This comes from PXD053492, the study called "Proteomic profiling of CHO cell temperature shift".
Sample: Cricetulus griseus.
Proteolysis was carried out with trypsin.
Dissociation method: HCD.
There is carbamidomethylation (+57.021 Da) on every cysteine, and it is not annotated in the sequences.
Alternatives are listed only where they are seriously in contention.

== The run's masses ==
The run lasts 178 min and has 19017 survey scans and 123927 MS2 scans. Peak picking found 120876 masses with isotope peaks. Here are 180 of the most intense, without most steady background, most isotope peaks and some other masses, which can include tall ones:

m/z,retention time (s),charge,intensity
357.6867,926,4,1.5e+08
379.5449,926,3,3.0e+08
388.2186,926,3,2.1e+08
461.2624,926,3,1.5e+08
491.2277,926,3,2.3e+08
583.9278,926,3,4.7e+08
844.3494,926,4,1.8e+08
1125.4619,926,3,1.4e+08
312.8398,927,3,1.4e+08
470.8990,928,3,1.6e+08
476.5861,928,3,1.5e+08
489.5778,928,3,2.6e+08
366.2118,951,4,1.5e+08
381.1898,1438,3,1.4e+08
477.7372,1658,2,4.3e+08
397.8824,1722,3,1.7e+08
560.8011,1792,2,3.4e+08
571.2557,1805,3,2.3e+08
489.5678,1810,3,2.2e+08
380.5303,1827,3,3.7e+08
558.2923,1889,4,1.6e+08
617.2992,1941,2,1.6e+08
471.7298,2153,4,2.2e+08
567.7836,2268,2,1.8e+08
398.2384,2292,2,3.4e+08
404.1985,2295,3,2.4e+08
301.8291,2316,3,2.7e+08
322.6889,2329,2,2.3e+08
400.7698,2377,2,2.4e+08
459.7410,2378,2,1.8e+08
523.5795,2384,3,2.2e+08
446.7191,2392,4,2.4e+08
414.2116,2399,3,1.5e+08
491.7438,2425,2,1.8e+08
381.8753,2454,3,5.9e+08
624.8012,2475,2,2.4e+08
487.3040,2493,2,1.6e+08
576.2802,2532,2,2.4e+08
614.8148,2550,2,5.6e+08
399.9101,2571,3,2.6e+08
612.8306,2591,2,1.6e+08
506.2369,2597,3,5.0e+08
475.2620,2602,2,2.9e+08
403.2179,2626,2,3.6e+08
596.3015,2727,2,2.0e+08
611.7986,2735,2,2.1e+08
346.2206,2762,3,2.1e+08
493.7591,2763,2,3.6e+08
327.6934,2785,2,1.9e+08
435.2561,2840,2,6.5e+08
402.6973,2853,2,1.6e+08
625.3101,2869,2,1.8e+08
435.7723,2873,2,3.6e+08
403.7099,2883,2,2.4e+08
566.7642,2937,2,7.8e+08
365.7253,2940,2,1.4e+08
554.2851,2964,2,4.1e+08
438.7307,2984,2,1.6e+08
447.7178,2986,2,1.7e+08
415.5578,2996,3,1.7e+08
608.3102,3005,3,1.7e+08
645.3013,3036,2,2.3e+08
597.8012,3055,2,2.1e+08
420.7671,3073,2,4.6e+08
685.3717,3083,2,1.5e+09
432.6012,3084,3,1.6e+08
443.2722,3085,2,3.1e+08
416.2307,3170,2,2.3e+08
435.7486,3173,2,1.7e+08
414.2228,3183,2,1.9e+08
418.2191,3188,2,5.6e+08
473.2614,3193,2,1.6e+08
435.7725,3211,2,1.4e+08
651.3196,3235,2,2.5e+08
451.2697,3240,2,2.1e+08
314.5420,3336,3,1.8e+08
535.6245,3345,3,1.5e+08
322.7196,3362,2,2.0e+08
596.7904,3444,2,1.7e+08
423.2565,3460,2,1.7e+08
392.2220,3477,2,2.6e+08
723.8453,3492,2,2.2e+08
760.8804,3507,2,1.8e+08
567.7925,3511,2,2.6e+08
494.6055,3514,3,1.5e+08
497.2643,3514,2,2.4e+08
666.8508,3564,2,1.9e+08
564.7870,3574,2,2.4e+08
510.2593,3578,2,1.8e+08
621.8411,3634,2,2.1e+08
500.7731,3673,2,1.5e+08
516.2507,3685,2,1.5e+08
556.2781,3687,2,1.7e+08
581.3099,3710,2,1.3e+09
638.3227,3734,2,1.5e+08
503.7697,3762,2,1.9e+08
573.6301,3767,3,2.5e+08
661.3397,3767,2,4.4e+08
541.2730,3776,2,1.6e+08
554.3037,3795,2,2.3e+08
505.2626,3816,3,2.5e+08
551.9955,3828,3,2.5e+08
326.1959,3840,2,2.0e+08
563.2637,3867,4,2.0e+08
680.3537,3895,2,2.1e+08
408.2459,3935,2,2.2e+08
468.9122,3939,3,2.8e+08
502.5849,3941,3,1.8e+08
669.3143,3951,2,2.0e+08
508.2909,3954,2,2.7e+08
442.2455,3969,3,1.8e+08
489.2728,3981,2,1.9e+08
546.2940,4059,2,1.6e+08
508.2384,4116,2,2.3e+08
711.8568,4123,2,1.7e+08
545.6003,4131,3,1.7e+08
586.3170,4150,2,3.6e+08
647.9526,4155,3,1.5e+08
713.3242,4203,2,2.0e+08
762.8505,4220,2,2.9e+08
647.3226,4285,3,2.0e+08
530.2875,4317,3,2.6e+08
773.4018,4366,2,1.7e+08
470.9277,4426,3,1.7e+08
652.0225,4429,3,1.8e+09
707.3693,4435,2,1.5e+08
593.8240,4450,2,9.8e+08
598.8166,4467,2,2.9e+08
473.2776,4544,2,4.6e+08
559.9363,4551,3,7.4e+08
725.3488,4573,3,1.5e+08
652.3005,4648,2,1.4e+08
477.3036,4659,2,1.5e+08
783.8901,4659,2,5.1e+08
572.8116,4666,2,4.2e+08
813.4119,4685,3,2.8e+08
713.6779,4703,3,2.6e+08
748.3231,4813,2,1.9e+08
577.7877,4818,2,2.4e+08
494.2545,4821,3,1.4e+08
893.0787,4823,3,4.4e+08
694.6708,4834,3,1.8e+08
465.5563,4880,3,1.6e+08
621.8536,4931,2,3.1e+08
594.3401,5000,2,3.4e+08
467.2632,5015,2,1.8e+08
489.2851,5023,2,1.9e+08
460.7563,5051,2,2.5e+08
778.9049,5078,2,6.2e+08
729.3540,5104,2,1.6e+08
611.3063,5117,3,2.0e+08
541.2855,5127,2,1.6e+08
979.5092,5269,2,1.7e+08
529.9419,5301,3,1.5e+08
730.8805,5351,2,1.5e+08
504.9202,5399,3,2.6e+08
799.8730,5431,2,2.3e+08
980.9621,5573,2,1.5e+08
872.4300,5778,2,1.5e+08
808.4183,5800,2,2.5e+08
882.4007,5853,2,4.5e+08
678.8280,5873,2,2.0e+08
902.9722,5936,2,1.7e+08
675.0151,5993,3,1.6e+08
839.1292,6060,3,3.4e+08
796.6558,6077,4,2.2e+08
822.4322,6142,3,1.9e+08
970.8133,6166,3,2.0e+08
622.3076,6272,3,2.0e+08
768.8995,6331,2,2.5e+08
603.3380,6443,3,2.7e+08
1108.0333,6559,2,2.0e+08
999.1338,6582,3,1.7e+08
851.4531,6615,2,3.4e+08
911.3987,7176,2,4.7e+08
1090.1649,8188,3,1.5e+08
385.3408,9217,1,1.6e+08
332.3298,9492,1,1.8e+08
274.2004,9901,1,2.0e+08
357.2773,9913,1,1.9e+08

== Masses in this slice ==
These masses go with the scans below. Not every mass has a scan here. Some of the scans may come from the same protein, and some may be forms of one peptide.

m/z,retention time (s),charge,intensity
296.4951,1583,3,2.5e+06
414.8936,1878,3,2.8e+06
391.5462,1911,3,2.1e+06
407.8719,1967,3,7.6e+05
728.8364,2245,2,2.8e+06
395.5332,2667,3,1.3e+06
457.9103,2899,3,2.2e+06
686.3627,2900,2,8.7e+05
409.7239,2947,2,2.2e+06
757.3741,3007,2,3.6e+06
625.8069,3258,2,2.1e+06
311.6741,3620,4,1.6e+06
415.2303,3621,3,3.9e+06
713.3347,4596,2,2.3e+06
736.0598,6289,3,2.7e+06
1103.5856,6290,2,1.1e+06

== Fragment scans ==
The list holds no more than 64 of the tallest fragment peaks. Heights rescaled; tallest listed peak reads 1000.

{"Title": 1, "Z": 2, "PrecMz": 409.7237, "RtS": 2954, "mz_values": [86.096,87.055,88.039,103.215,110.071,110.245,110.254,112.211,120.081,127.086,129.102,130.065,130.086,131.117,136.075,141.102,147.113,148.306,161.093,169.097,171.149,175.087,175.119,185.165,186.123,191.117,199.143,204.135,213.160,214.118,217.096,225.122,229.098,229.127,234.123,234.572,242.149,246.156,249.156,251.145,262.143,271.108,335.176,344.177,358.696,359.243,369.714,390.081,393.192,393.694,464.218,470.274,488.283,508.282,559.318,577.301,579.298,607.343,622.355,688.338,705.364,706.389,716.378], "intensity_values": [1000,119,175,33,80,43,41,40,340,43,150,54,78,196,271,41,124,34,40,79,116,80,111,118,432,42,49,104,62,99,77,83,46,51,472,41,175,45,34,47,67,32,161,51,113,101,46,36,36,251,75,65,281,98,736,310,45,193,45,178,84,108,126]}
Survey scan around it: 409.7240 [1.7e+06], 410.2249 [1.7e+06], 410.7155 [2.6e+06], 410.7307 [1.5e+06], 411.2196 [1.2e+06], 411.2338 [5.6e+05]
Proposed sequence: LQIEMGK, probability 0.99
Fragment matches:
- y1, 147.113
- y2, 204.135
- y3, 335.176
- y4, 464.218
- y5, 577.301
- y6, 705.364
- b2, 242.149
- y1-H2O, 129.102
- y1-NH3, 130.086
- y2-H2O, 186.123
- y6-NH3, 688.338
- y6-H2O++, 344.177
- b2-NH3, 225.122
- immonium L/I, 86.096
Looks chimeric with: NFAELAR (2+), giving y1 175.119, y2 246.156, y3 359.243, y4 488.283, y5 559.318, y6 706.389

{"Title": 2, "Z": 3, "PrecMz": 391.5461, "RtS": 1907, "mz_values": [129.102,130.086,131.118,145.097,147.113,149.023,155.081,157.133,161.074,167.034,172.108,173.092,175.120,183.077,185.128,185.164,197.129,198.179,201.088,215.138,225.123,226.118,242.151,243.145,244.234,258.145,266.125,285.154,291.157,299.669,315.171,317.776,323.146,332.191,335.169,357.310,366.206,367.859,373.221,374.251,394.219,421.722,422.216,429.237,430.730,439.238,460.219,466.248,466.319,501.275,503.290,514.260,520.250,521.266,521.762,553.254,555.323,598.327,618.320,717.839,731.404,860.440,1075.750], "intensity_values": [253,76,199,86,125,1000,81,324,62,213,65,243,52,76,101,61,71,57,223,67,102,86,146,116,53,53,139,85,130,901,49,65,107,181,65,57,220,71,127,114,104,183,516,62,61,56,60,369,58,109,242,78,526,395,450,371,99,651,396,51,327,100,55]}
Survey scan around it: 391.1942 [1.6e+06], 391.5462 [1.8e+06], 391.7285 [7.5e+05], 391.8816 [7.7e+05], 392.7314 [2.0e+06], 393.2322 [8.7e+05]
Proposed sequence: LQAELDEARK, probability 0.99
Fragment matches:
- y1, 147.113
- y3, 374.251
- y4, 503.290
- y5, 618.320
- y6, 731.404
- y6++, 366.206
- y7, 860.440
- y7++, 430.730
- y8++, 466.248
- b2, 242.151
- b5, 555.323
- y1-H2O, 129.102
- y1-NH3, 130.086
- y4-H2O++, 243.145
- y7-H2O++, 421.722
- y7-NH3++, 422.216
- y9-H2O++, 521.266
- y9-NH3++, 521.762
- b2-NH3, 225.123

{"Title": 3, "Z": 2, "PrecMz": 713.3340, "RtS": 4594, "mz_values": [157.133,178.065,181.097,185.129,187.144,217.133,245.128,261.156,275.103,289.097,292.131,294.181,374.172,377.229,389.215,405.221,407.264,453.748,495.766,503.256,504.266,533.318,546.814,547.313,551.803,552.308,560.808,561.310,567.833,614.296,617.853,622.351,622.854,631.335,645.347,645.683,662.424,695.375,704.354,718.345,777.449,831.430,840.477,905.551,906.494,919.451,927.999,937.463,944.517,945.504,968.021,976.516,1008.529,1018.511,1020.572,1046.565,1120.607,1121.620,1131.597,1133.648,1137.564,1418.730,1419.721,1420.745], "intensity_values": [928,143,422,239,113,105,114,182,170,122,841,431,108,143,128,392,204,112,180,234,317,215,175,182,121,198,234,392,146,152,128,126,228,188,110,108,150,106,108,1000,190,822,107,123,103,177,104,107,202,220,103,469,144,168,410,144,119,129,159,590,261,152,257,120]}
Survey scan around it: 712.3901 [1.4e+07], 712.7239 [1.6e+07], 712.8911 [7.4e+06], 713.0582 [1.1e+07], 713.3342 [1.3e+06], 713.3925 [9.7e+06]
Proposed sequence: CQSLQEELGFSK, probability 0.60
Fragment matches:
- y8, 937.463
- y10, 1137.564
- b2, 289.097
- y5-H2O, 533.318
- y8-H2O, 919.451
Looks chimeric with: ALPGHLKPFETLLSQNQGGK (3+), giving b2 185.129, y3 261.156, y4 389.215, y5 503.256, y7 718.345, y8 831.430, y9 944.517, y13 1418.730

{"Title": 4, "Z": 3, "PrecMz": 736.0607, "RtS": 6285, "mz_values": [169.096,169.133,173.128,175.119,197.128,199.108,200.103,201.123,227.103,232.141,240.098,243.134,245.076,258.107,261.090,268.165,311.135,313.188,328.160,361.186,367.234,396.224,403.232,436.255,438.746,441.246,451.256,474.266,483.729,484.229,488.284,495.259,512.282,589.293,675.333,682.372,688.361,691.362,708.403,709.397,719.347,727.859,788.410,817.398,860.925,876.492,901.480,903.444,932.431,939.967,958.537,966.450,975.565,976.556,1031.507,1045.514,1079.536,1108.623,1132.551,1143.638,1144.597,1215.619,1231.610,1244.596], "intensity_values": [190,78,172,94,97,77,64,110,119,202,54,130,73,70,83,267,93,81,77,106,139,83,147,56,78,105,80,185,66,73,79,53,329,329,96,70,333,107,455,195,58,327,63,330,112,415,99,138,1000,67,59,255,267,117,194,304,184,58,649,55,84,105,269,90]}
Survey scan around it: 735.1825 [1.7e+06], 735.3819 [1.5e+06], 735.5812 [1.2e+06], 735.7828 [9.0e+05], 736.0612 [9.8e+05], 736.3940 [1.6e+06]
Proposed sequence: LAQQAPVPAVVSIDEVDLEGR, probability 0.99
Fragment matches:
- y1, 175.119
- y2, 232.141
- y3, 361.186
- y4, 474.266
- y5, 589.293
- y6, 688.361
- y7, 817.398
- y8, 932.431
- y9, 1045.514
- y10, 1132.551
- y11, 1231.610
- b3, 313.188
- b4, 441.246
- b5, 512.282
- b7, 708.403
- b9, 876.492
- b10, 975.565
- b5-NH3, 495.259
- b10-NH3, 958.537
- b12-H2O, 1143.638
- internal AP, 169.096
- internal PV-CO, 169.133
- internal SI-CO, 173.128
- internal PV, 197.128
- internal AQ, 200.103
- internal SI, 201.123
- internal LE, 243.134
- internal DE, 245.076
- internal APV, 268.165
- internal AQQ, 328.160
- internal VPAV, 367.234
- internal QAPV, 396.224

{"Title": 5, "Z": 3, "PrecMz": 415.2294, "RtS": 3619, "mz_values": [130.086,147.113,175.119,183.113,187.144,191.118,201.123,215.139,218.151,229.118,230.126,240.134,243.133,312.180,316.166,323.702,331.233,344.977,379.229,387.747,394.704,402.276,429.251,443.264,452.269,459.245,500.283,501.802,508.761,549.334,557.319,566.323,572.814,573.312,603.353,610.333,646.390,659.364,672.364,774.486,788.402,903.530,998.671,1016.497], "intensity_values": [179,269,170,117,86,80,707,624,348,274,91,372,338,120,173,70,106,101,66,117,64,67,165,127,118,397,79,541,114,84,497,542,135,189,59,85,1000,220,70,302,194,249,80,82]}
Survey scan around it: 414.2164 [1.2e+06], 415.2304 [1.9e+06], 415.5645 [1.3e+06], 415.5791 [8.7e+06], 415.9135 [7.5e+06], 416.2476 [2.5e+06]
Proposed sequence: VKDLESLFHR, probability 0.99
Fragment matches:
- y1, 175.119
- y2, 312.180
- y3, 459.245
- y3++, 230.126
- y5, 659.364
- y6, 788.402
- y6++, 394.704
- y8, 1016.497
- y8++, 508.761
- y9++, 572.814
- b6, 672.364
- y9++ isotope, 573.312
Looks chimeric with: IEVEKPFAIAK (3+), giving y1 147.113, y2 218.151, b2 243.133, y3 331.233, y6 646.390, y7 774.486, y8 903.530

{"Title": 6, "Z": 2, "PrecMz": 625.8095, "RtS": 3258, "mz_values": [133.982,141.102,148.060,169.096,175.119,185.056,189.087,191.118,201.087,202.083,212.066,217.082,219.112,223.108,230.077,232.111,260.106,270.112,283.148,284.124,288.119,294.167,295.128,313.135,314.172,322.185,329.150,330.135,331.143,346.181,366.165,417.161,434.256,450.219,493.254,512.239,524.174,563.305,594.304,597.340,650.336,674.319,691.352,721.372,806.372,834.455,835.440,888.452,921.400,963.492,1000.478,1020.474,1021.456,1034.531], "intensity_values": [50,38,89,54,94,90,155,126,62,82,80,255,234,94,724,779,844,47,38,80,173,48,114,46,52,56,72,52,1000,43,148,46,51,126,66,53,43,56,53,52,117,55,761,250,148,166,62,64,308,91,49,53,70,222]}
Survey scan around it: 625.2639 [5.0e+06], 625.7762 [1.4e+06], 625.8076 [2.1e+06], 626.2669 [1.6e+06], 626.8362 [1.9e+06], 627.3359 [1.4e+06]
Proposed sequence: SEAELASTLSDK, probability 0.98
Fragment matches:
- y5, 563.305
- y6, 650.336
- y7, 721.372
- y8, 834.455
- y9, 963.492
- y10, 1034.531
- b2, 217.082
- b3, 288.119
- b4, 417.161
- b5-H2O, 512.239
- a2, 189.087
Looks chimeric with: DNVDDPTGNFR (2+), giving y1 175.119, b2 230.077, y2 322.185, y4 493.254, y6 691.352, y8 921.400, y9 1020.474

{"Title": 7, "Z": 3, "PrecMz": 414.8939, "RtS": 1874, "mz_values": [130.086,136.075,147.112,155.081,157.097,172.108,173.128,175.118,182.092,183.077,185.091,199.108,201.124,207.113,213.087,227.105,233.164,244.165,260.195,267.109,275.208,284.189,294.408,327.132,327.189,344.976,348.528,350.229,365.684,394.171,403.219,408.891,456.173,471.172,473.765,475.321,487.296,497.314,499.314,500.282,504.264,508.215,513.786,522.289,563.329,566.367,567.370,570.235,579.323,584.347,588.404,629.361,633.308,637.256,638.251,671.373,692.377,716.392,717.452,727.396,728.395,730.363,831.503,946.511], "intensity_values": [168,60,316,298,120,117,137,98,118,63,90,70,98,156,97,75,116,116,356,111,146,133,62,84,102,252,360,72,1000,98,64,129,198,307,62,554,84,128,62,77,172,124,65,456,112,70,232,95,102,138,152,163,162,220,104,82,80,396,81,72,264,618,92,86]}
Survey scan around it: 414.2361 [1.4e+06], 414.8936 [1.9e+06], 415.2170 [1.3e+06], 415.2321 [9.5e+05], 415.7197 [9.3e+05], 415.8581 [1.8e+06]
Proposed sequence: QAPDNEISIKK, probability 0.99
Fragment matches:
- y1, 147.112
- y2, 275.208
- y4, 475.321
- y5, 588.404
- y6, 717.452
- y7, 831.503
- y8, 946.511
- y8++, 473.765
- y9++, 522.289
- y9+++, 348.528
- y1-NH3, 130.086
- y6-H2O++, 350.229
- y9-NH3++, 513.786
- b2-H2O, 182.092
- b2-NH3, 183.077
- b4-H2O, 394.171
- b5-H2O, 508.215
- b6-H2O, 637.256
- b6-NH3, 638.251
- a2, 172.108
- prec-H2O+++, 408.891
- internal PDN, 327.132
- internal PDNE, 456.173
Looks chimeric with: VPEEDLK (2+), giving y2 260.195, y4 504.264, b5 570.235, y5 633.308, y6 730.363

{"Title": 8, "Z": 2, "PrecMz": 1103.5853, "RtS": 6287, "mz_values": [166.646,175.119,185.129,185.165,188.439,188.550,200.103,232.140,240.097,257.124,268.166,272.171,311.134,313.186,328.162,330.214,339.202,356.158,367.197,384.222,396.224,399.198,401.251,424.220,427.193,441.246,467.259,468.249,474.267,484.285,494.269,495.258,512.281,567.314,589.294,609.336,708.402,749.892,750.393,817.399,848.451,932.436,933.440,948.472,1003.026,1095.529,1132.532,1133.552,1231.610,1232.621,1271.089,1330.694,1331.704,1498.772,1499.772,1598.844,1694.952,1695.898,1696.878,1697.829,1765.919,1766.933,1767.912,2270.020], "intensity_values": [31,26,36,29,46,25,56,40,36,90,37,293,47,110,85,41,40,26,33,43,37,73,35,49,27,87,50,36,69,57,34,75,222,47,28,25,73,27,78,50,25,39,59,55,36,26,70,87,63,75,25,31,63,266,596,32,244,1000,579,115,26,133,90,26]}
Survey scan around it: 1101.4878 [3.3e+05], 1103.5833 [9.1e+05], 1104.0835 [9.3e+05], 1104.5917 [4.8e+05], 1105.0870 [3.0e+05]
Same neutral mass as scan 4, at another charge and at about the same time. Recurring here: that scan's y1, y2, y4, y5, y7, y8, y10 and y11.
Proposed sequence: LAQQAPVPAVVSIDEVDLEGR, probability 0.99
Fragment matches:
- y1, 175.119
- y2, 232.140
- y4, 474.267
- y5, 589.294
- y7, 817.399
- y8, 932.436
- y10, 1132.532
- y11, 1231.610
- y12, 1330.694
- y14, 1498.772
- y14++, 749.892
- y17, 1765.919
- b2, 185.129
- b3, 313.186
- b4, 441.246
- b5, 512.281
- b6, 609.336
- b7, 708.402
- y19-NH3++, 1003.026
- b4-NH3, 424.220
- b5-H2O, 494.269
- b5-NH3, 495.258
- a5, 484.285
- internal APV, 268.166
- internal AQQ, 328.162
- internal QAPV, 396.224
- internal AQQA, 399.198
- y11 isotope, 1232.621

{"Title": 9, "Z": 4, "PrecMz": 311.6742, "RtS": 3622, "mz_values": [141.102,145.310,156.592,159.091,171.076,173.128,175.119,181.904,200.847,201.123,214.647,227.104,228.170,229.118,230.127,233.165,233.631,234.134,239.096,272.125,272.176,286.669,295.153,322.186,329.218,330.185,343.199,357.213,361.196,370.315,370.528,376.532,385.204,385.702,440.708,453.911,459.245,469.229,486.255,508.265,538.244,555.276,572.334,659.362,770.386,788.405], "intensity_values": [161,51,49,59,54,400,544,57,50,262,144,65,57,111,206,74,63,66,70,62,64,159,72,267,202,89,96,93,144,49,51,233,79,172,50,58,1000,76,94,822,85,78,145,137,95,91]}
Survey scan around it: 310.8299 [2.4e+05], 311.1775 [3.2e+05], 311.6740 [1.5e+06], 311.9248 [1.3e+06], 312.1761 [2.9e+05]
The same neutral mass as scan 5, at another charge and at about the same time. The peaks in common include that scan's y1, y3, y3++, y5 and y6.
Proposed sequence: VKDLESLFHR, probability 0.99
Fragment matches:
- y1, 175.119
- y2++, 156.592
- y3, 459.245
- y3++, 230.127
- y4, 572.334
- y4++, 286.669
- y5, 659.362
- y5++, 330.185
- y6, 788.405
- b2, 228.170
- b3, 343.199
- y2-NH3, 295.153
- y6-H2O, 770.386
- y6-H2O++, 385.702
- internal SL-CO, 173.128
- internal SL, 201.123
- internal DL, 229.118
- internal KDL, 357.213
- internal KDLE, 486.255

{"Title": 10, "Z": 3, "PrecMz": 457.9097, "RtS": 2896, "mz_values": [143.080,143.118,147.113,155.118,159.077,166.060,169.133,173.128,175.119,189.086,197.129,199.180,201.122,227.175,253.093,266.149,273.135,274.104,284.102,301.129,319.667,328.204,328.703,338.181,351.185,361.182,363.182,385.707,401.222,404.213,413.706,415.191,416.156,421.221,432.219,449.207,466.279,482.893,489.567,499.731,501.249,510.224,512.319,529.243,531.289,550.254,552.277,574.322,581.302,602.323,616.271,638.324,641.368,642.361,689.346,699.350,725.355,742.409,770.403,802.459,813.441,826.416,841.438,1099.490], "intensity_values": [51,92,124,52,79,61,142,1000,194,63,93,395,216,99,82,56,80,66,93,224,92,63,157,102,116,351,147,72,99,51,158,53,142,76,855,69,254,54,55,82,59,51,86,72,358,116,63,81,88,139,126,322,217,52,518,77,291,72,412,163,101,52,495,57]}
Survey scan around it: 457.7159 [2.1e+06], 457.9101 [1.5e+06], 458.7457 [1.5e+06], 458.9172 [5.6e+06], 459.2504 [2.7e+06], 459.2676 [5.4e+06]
Proposed sequence: IRELEEAVAGER, probability 0.99
Fragment matches:
- y1, 175.119
- y3, 361.182
- y4, 432.219
- y5, 531.289
- y5++, 266.149
- y6, 602.323
- b4, 512.319
- b5, 641.368
- b6, 770.403
- b6++, 385.707
- b7, 841.438
- b7++, 421.221
- y4-NH3, 415.191
- a6, 742.409
- a7, 813.441
Looks chimeric with: SLYHDITGDTSGDYRK (4+), giving y1 147.113, b2 201.122, y3 466.279, b4 501.249, y4 581.302, b5 616.271, y5 638.324, y6 725.355

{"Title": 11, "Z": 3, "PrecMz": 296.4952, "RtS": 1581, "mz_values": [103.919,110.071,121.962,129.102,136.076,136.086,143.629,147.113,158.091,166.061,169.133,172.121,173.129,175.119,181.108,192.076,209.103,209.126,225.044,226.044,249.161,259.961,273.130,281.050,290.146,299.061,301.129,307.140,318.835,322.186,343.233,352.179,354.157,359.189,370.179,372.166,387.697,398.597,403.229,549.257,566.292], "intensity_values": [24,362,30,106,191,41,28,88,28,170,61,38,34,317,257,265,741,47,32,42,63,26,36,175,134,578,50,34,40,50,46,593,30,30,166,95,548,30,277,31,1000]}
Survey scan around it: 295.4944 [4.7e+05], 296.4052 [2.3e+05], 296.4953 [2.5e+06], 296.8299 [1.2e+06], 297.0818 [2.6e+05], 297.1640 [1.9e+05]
Proposed sequence: LAHYIDR, probability 0.98
Fragment matches:
- y1, 175.119
- y2, 290.146
- y3, 403.229
- y4, 566.292
- y5++, 352.179
- y6++, 387.697
- b3, 322.186
- y1-NH3, 158.091
- internal AH-CO, 181.108
- internal AH, 209.103
- internal HY, 301.129
- internal AHY, 372.166
- immonium H, 110.071
- immonium Y, 136.076

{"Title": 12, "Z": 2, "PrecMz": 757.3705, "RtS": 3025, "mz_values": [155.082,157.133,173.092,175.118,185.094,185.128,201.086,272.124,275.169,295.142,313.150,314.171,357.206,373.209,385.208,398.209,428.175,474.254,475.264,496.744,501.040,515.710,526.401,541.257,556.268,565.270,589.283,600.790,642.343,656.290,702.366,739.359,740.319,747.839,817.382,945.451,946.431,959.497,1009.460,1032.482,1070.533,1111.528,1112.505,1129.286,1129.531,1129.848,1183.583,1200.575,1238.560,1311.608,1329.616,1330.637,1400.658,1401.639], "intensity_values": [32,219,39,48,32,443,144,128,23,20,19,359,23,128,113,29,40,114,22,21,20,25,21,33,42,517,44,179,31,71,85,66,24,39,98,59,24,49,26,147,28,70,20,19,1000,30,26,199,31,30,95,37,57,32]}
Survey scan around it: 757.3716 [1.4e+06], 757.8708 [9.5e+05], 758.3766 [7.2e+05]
Proposed sequence: IAEAPSQDLDTPEK, probability 0.99
Fragment matches:
- y3, 373.209
- y4, 474.254
- y5, 589.283
- y6, 702.366
- y7, 817.382
- y8, 945.451
- y9, 1032.482
- y10, 1129.531
- y10++, 565.270
- y11, 1200.575
- y11++, 600.790
- y12, 1329.616
- y13, 1400.658
- b2, 185.128
- b3, 314.171
- b4, 385.208
- y10-H2O, 1111.528
- y10-NH3, 1112.505
- y10-H2O++, 556.268
- y12-H2O, 1311.608
- a2, 157.133
- internal AE-CO, 173.092
- internal PS, 185.094
- internal AE, 201.086
- internal AEA, 272.124
- internal PSQ-H2O, 295.142
- internal PSQ, 313.150
- internal PSQD, 428.175
- internal PSQDL, 541.257
- internal PSQDLD, 656.290

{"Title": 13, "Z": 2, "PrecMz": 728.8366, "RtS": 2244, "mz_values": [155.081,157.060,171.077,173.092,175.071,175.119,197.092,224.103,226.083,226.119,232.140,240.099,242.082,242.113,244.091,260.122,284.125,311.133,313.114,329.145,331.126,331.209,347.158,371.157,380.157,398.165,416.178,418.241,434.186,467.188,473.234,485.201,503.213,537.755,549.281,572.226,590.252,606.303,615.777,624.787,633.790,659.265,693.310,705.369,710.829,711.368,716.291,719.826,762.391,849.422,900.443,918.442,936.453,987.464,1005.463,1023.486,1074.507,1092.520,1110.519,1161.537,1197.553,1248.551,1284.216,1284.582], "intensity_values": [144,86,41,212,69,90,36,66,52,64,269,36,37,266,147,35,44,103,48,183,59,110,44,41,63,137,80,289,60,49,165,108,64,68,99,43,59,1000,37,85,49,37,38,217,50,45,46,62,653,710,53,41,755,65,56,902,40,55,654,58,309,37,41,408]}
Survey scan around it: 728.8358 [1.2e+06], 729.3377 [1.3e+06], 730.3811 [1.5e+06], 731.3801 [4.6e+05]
Proposed sequence: ATSSSSSSGVGMSVGR, probability 0.99
Fragment matches:
- y1, 175.119
- y2, 232.140
- y3, 331.209
- y4, 418.241
- y5, 549.281
- y6, 606.303
- y7, 705.369
- y8, 762.391
- y9, 849.422
- y10, 936.453
- y11, 1023.486
- y12, 1110.519
- y13, 1197.553
- y14, 1284.582
- b2, 173.092
- b3, 260.122
- b4, 347.158
- b5, 434.186
- y10-H2O, 918.442
- y14-H2O++, 633.790
- b2-H2O, 155.081
- b3-H2O, 242.113
- b4-H2O, 329.145
- b5-H2O, 416.178
- b6-H2O, 503.213
- prec-H2O++, 719.826
- internal SS-H2O, 157.060
- internal SS, 175.071

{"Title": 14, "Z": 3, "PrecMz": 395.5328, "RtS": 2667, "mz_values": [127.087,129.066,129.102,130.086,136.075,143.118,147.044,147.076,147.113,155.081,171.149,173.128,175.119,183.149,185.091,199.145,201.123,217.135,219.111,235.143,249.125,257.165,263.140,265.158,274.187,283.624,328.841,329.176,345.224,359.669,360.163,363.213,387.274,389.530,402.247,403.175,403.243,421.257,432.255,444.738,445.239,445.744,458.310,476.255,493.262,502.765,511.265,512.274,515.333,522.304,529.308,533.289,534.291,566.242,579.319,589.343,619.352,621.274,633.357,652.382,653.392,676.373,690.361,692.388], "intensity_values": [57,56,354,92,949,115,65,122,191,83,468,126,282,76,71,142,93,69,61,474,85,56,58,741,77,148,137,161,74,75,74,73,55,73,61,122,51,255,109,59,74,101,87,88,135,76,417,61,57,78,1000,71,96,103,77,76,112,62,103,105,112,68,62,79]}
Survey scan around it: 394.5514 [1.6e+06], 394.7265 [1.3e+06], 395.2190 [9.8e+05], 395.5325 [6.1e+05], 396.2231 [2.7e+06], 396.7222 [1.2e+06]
Proposed sequence: YMRDPTFVR, probability 0.99
Fragment matches:
- y1, 175.119
- y2, 274.187
- y3, 421.257
- y4, 522.304
- y5, 619.352
- y7++, 445.744
- y8++, 511.265
- b4, 566.242
- b4++, 283.624
- y2-NH3, 257.165
- y3-H2O, 403.243
- prec-H2O+++, 389.530
- internal MRD, 403.175
- immonium Y, 136.075

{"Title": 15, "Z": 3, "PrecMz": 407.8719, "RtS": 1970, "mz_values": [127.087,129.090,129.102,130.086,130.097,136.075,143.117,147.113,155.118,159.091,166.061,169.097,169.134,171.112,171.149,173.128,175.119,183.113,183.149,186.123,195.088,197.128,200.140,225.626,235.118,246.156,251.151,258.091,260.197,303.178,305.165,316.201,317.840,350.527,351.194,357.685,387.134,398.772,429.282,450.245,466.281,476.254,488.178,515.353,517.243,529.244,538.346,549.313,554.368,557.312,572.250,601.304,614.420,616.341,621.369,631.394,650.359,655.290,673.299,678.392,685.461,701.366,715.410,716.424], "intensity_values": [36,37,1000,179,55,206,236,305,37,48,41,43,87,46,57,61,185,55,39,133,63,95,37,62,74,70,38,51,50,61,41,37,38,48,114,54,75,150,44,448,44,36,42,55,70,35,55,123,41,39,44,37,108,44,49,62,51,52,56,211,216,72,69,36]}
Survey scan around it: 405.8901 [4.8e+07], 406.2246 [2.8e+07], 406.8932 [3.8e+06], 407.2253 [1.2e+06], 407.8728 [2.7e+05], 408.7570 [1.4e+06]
Proposed sequence: GKPCETVFQR, probability 0.99
Fragment matches:
- y1, 175.119
- y2, 303.178
- y3, 450.245
- y3++, 225.626
- y4, 549.313
- y5, 650.359
- b2, 186.123
- b5, 572.250
- b6, 673.299
- b2-NH3, 169.097
- b6-H2O, 655.290
- internal PCE, 387.134
- internal PCET, 488.178
Looks chimeric with: KAVLAALK (2+), giving y1 147.113, b2 200.140, y2 260.197, y5 515.353, b6 554.368, y6 614.420, y7 685.461

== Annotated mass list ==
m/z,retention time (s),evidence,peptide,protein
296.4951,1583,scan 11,LAHYIDR,Lmnb2
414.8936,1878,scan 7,QAPDNEISIKK,Lyar
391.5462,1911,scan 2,LQAELDEARK,Lmnb2
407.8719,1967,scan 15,GKPCETVFQR,Pseudouridylate synthase RPUSD2 (G3HYS7)
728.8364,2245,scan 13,ATSSSSSSGVGMSVGR,Lmnb2
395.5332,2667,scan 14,YMRDPTFVR,Ddx20
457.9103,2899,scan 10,IRELEEAVAGER,Lmnb2
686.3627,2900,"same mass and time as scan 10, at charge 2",IRELEEAVAGER,Lmnb2
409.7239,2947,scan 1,LQIEMGK,Lmnb2
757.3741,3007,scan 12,IAEAPSQDLDTPEK,Pseudouridylate synthase RPUSD2 (G3HYS7)
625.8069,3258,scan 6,SEAELASTLSDK,Lmnb2
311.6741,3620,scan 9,VKDLESLFHR,Lmnb2
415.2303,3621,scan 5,VKDLESLFHR,Lmnb2
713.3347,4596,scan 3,CQSLQEELGFSK (uncertain),"Lmnb2, if the peptide is right"
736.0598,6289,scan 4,LAQQAPVPAVVSIDEVDLEGR,Lmnb2
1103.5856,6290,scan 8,LAQQAPVPAVVSIDEVDLEGR,Lmnb2

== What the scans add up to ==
- Scans 1, 2, 4, 5, 6, 8, 9, 10, 11 and 13: 8 peptides of Lamin-B2 (Lmnb2, A0A9J7G319). These scans cover residues 92-98, 152-168, 184-205, 370-381, 452-467 and 498-518 of its 659 residues. Scan 3 may belong here too.
- Scans 12 and 15: 2 peptides of Pseudouridylate synthase RPUSD2 (I79_016219, G3HYS7). These scans cover residues 368-377 and 494-507 of its 568 residues.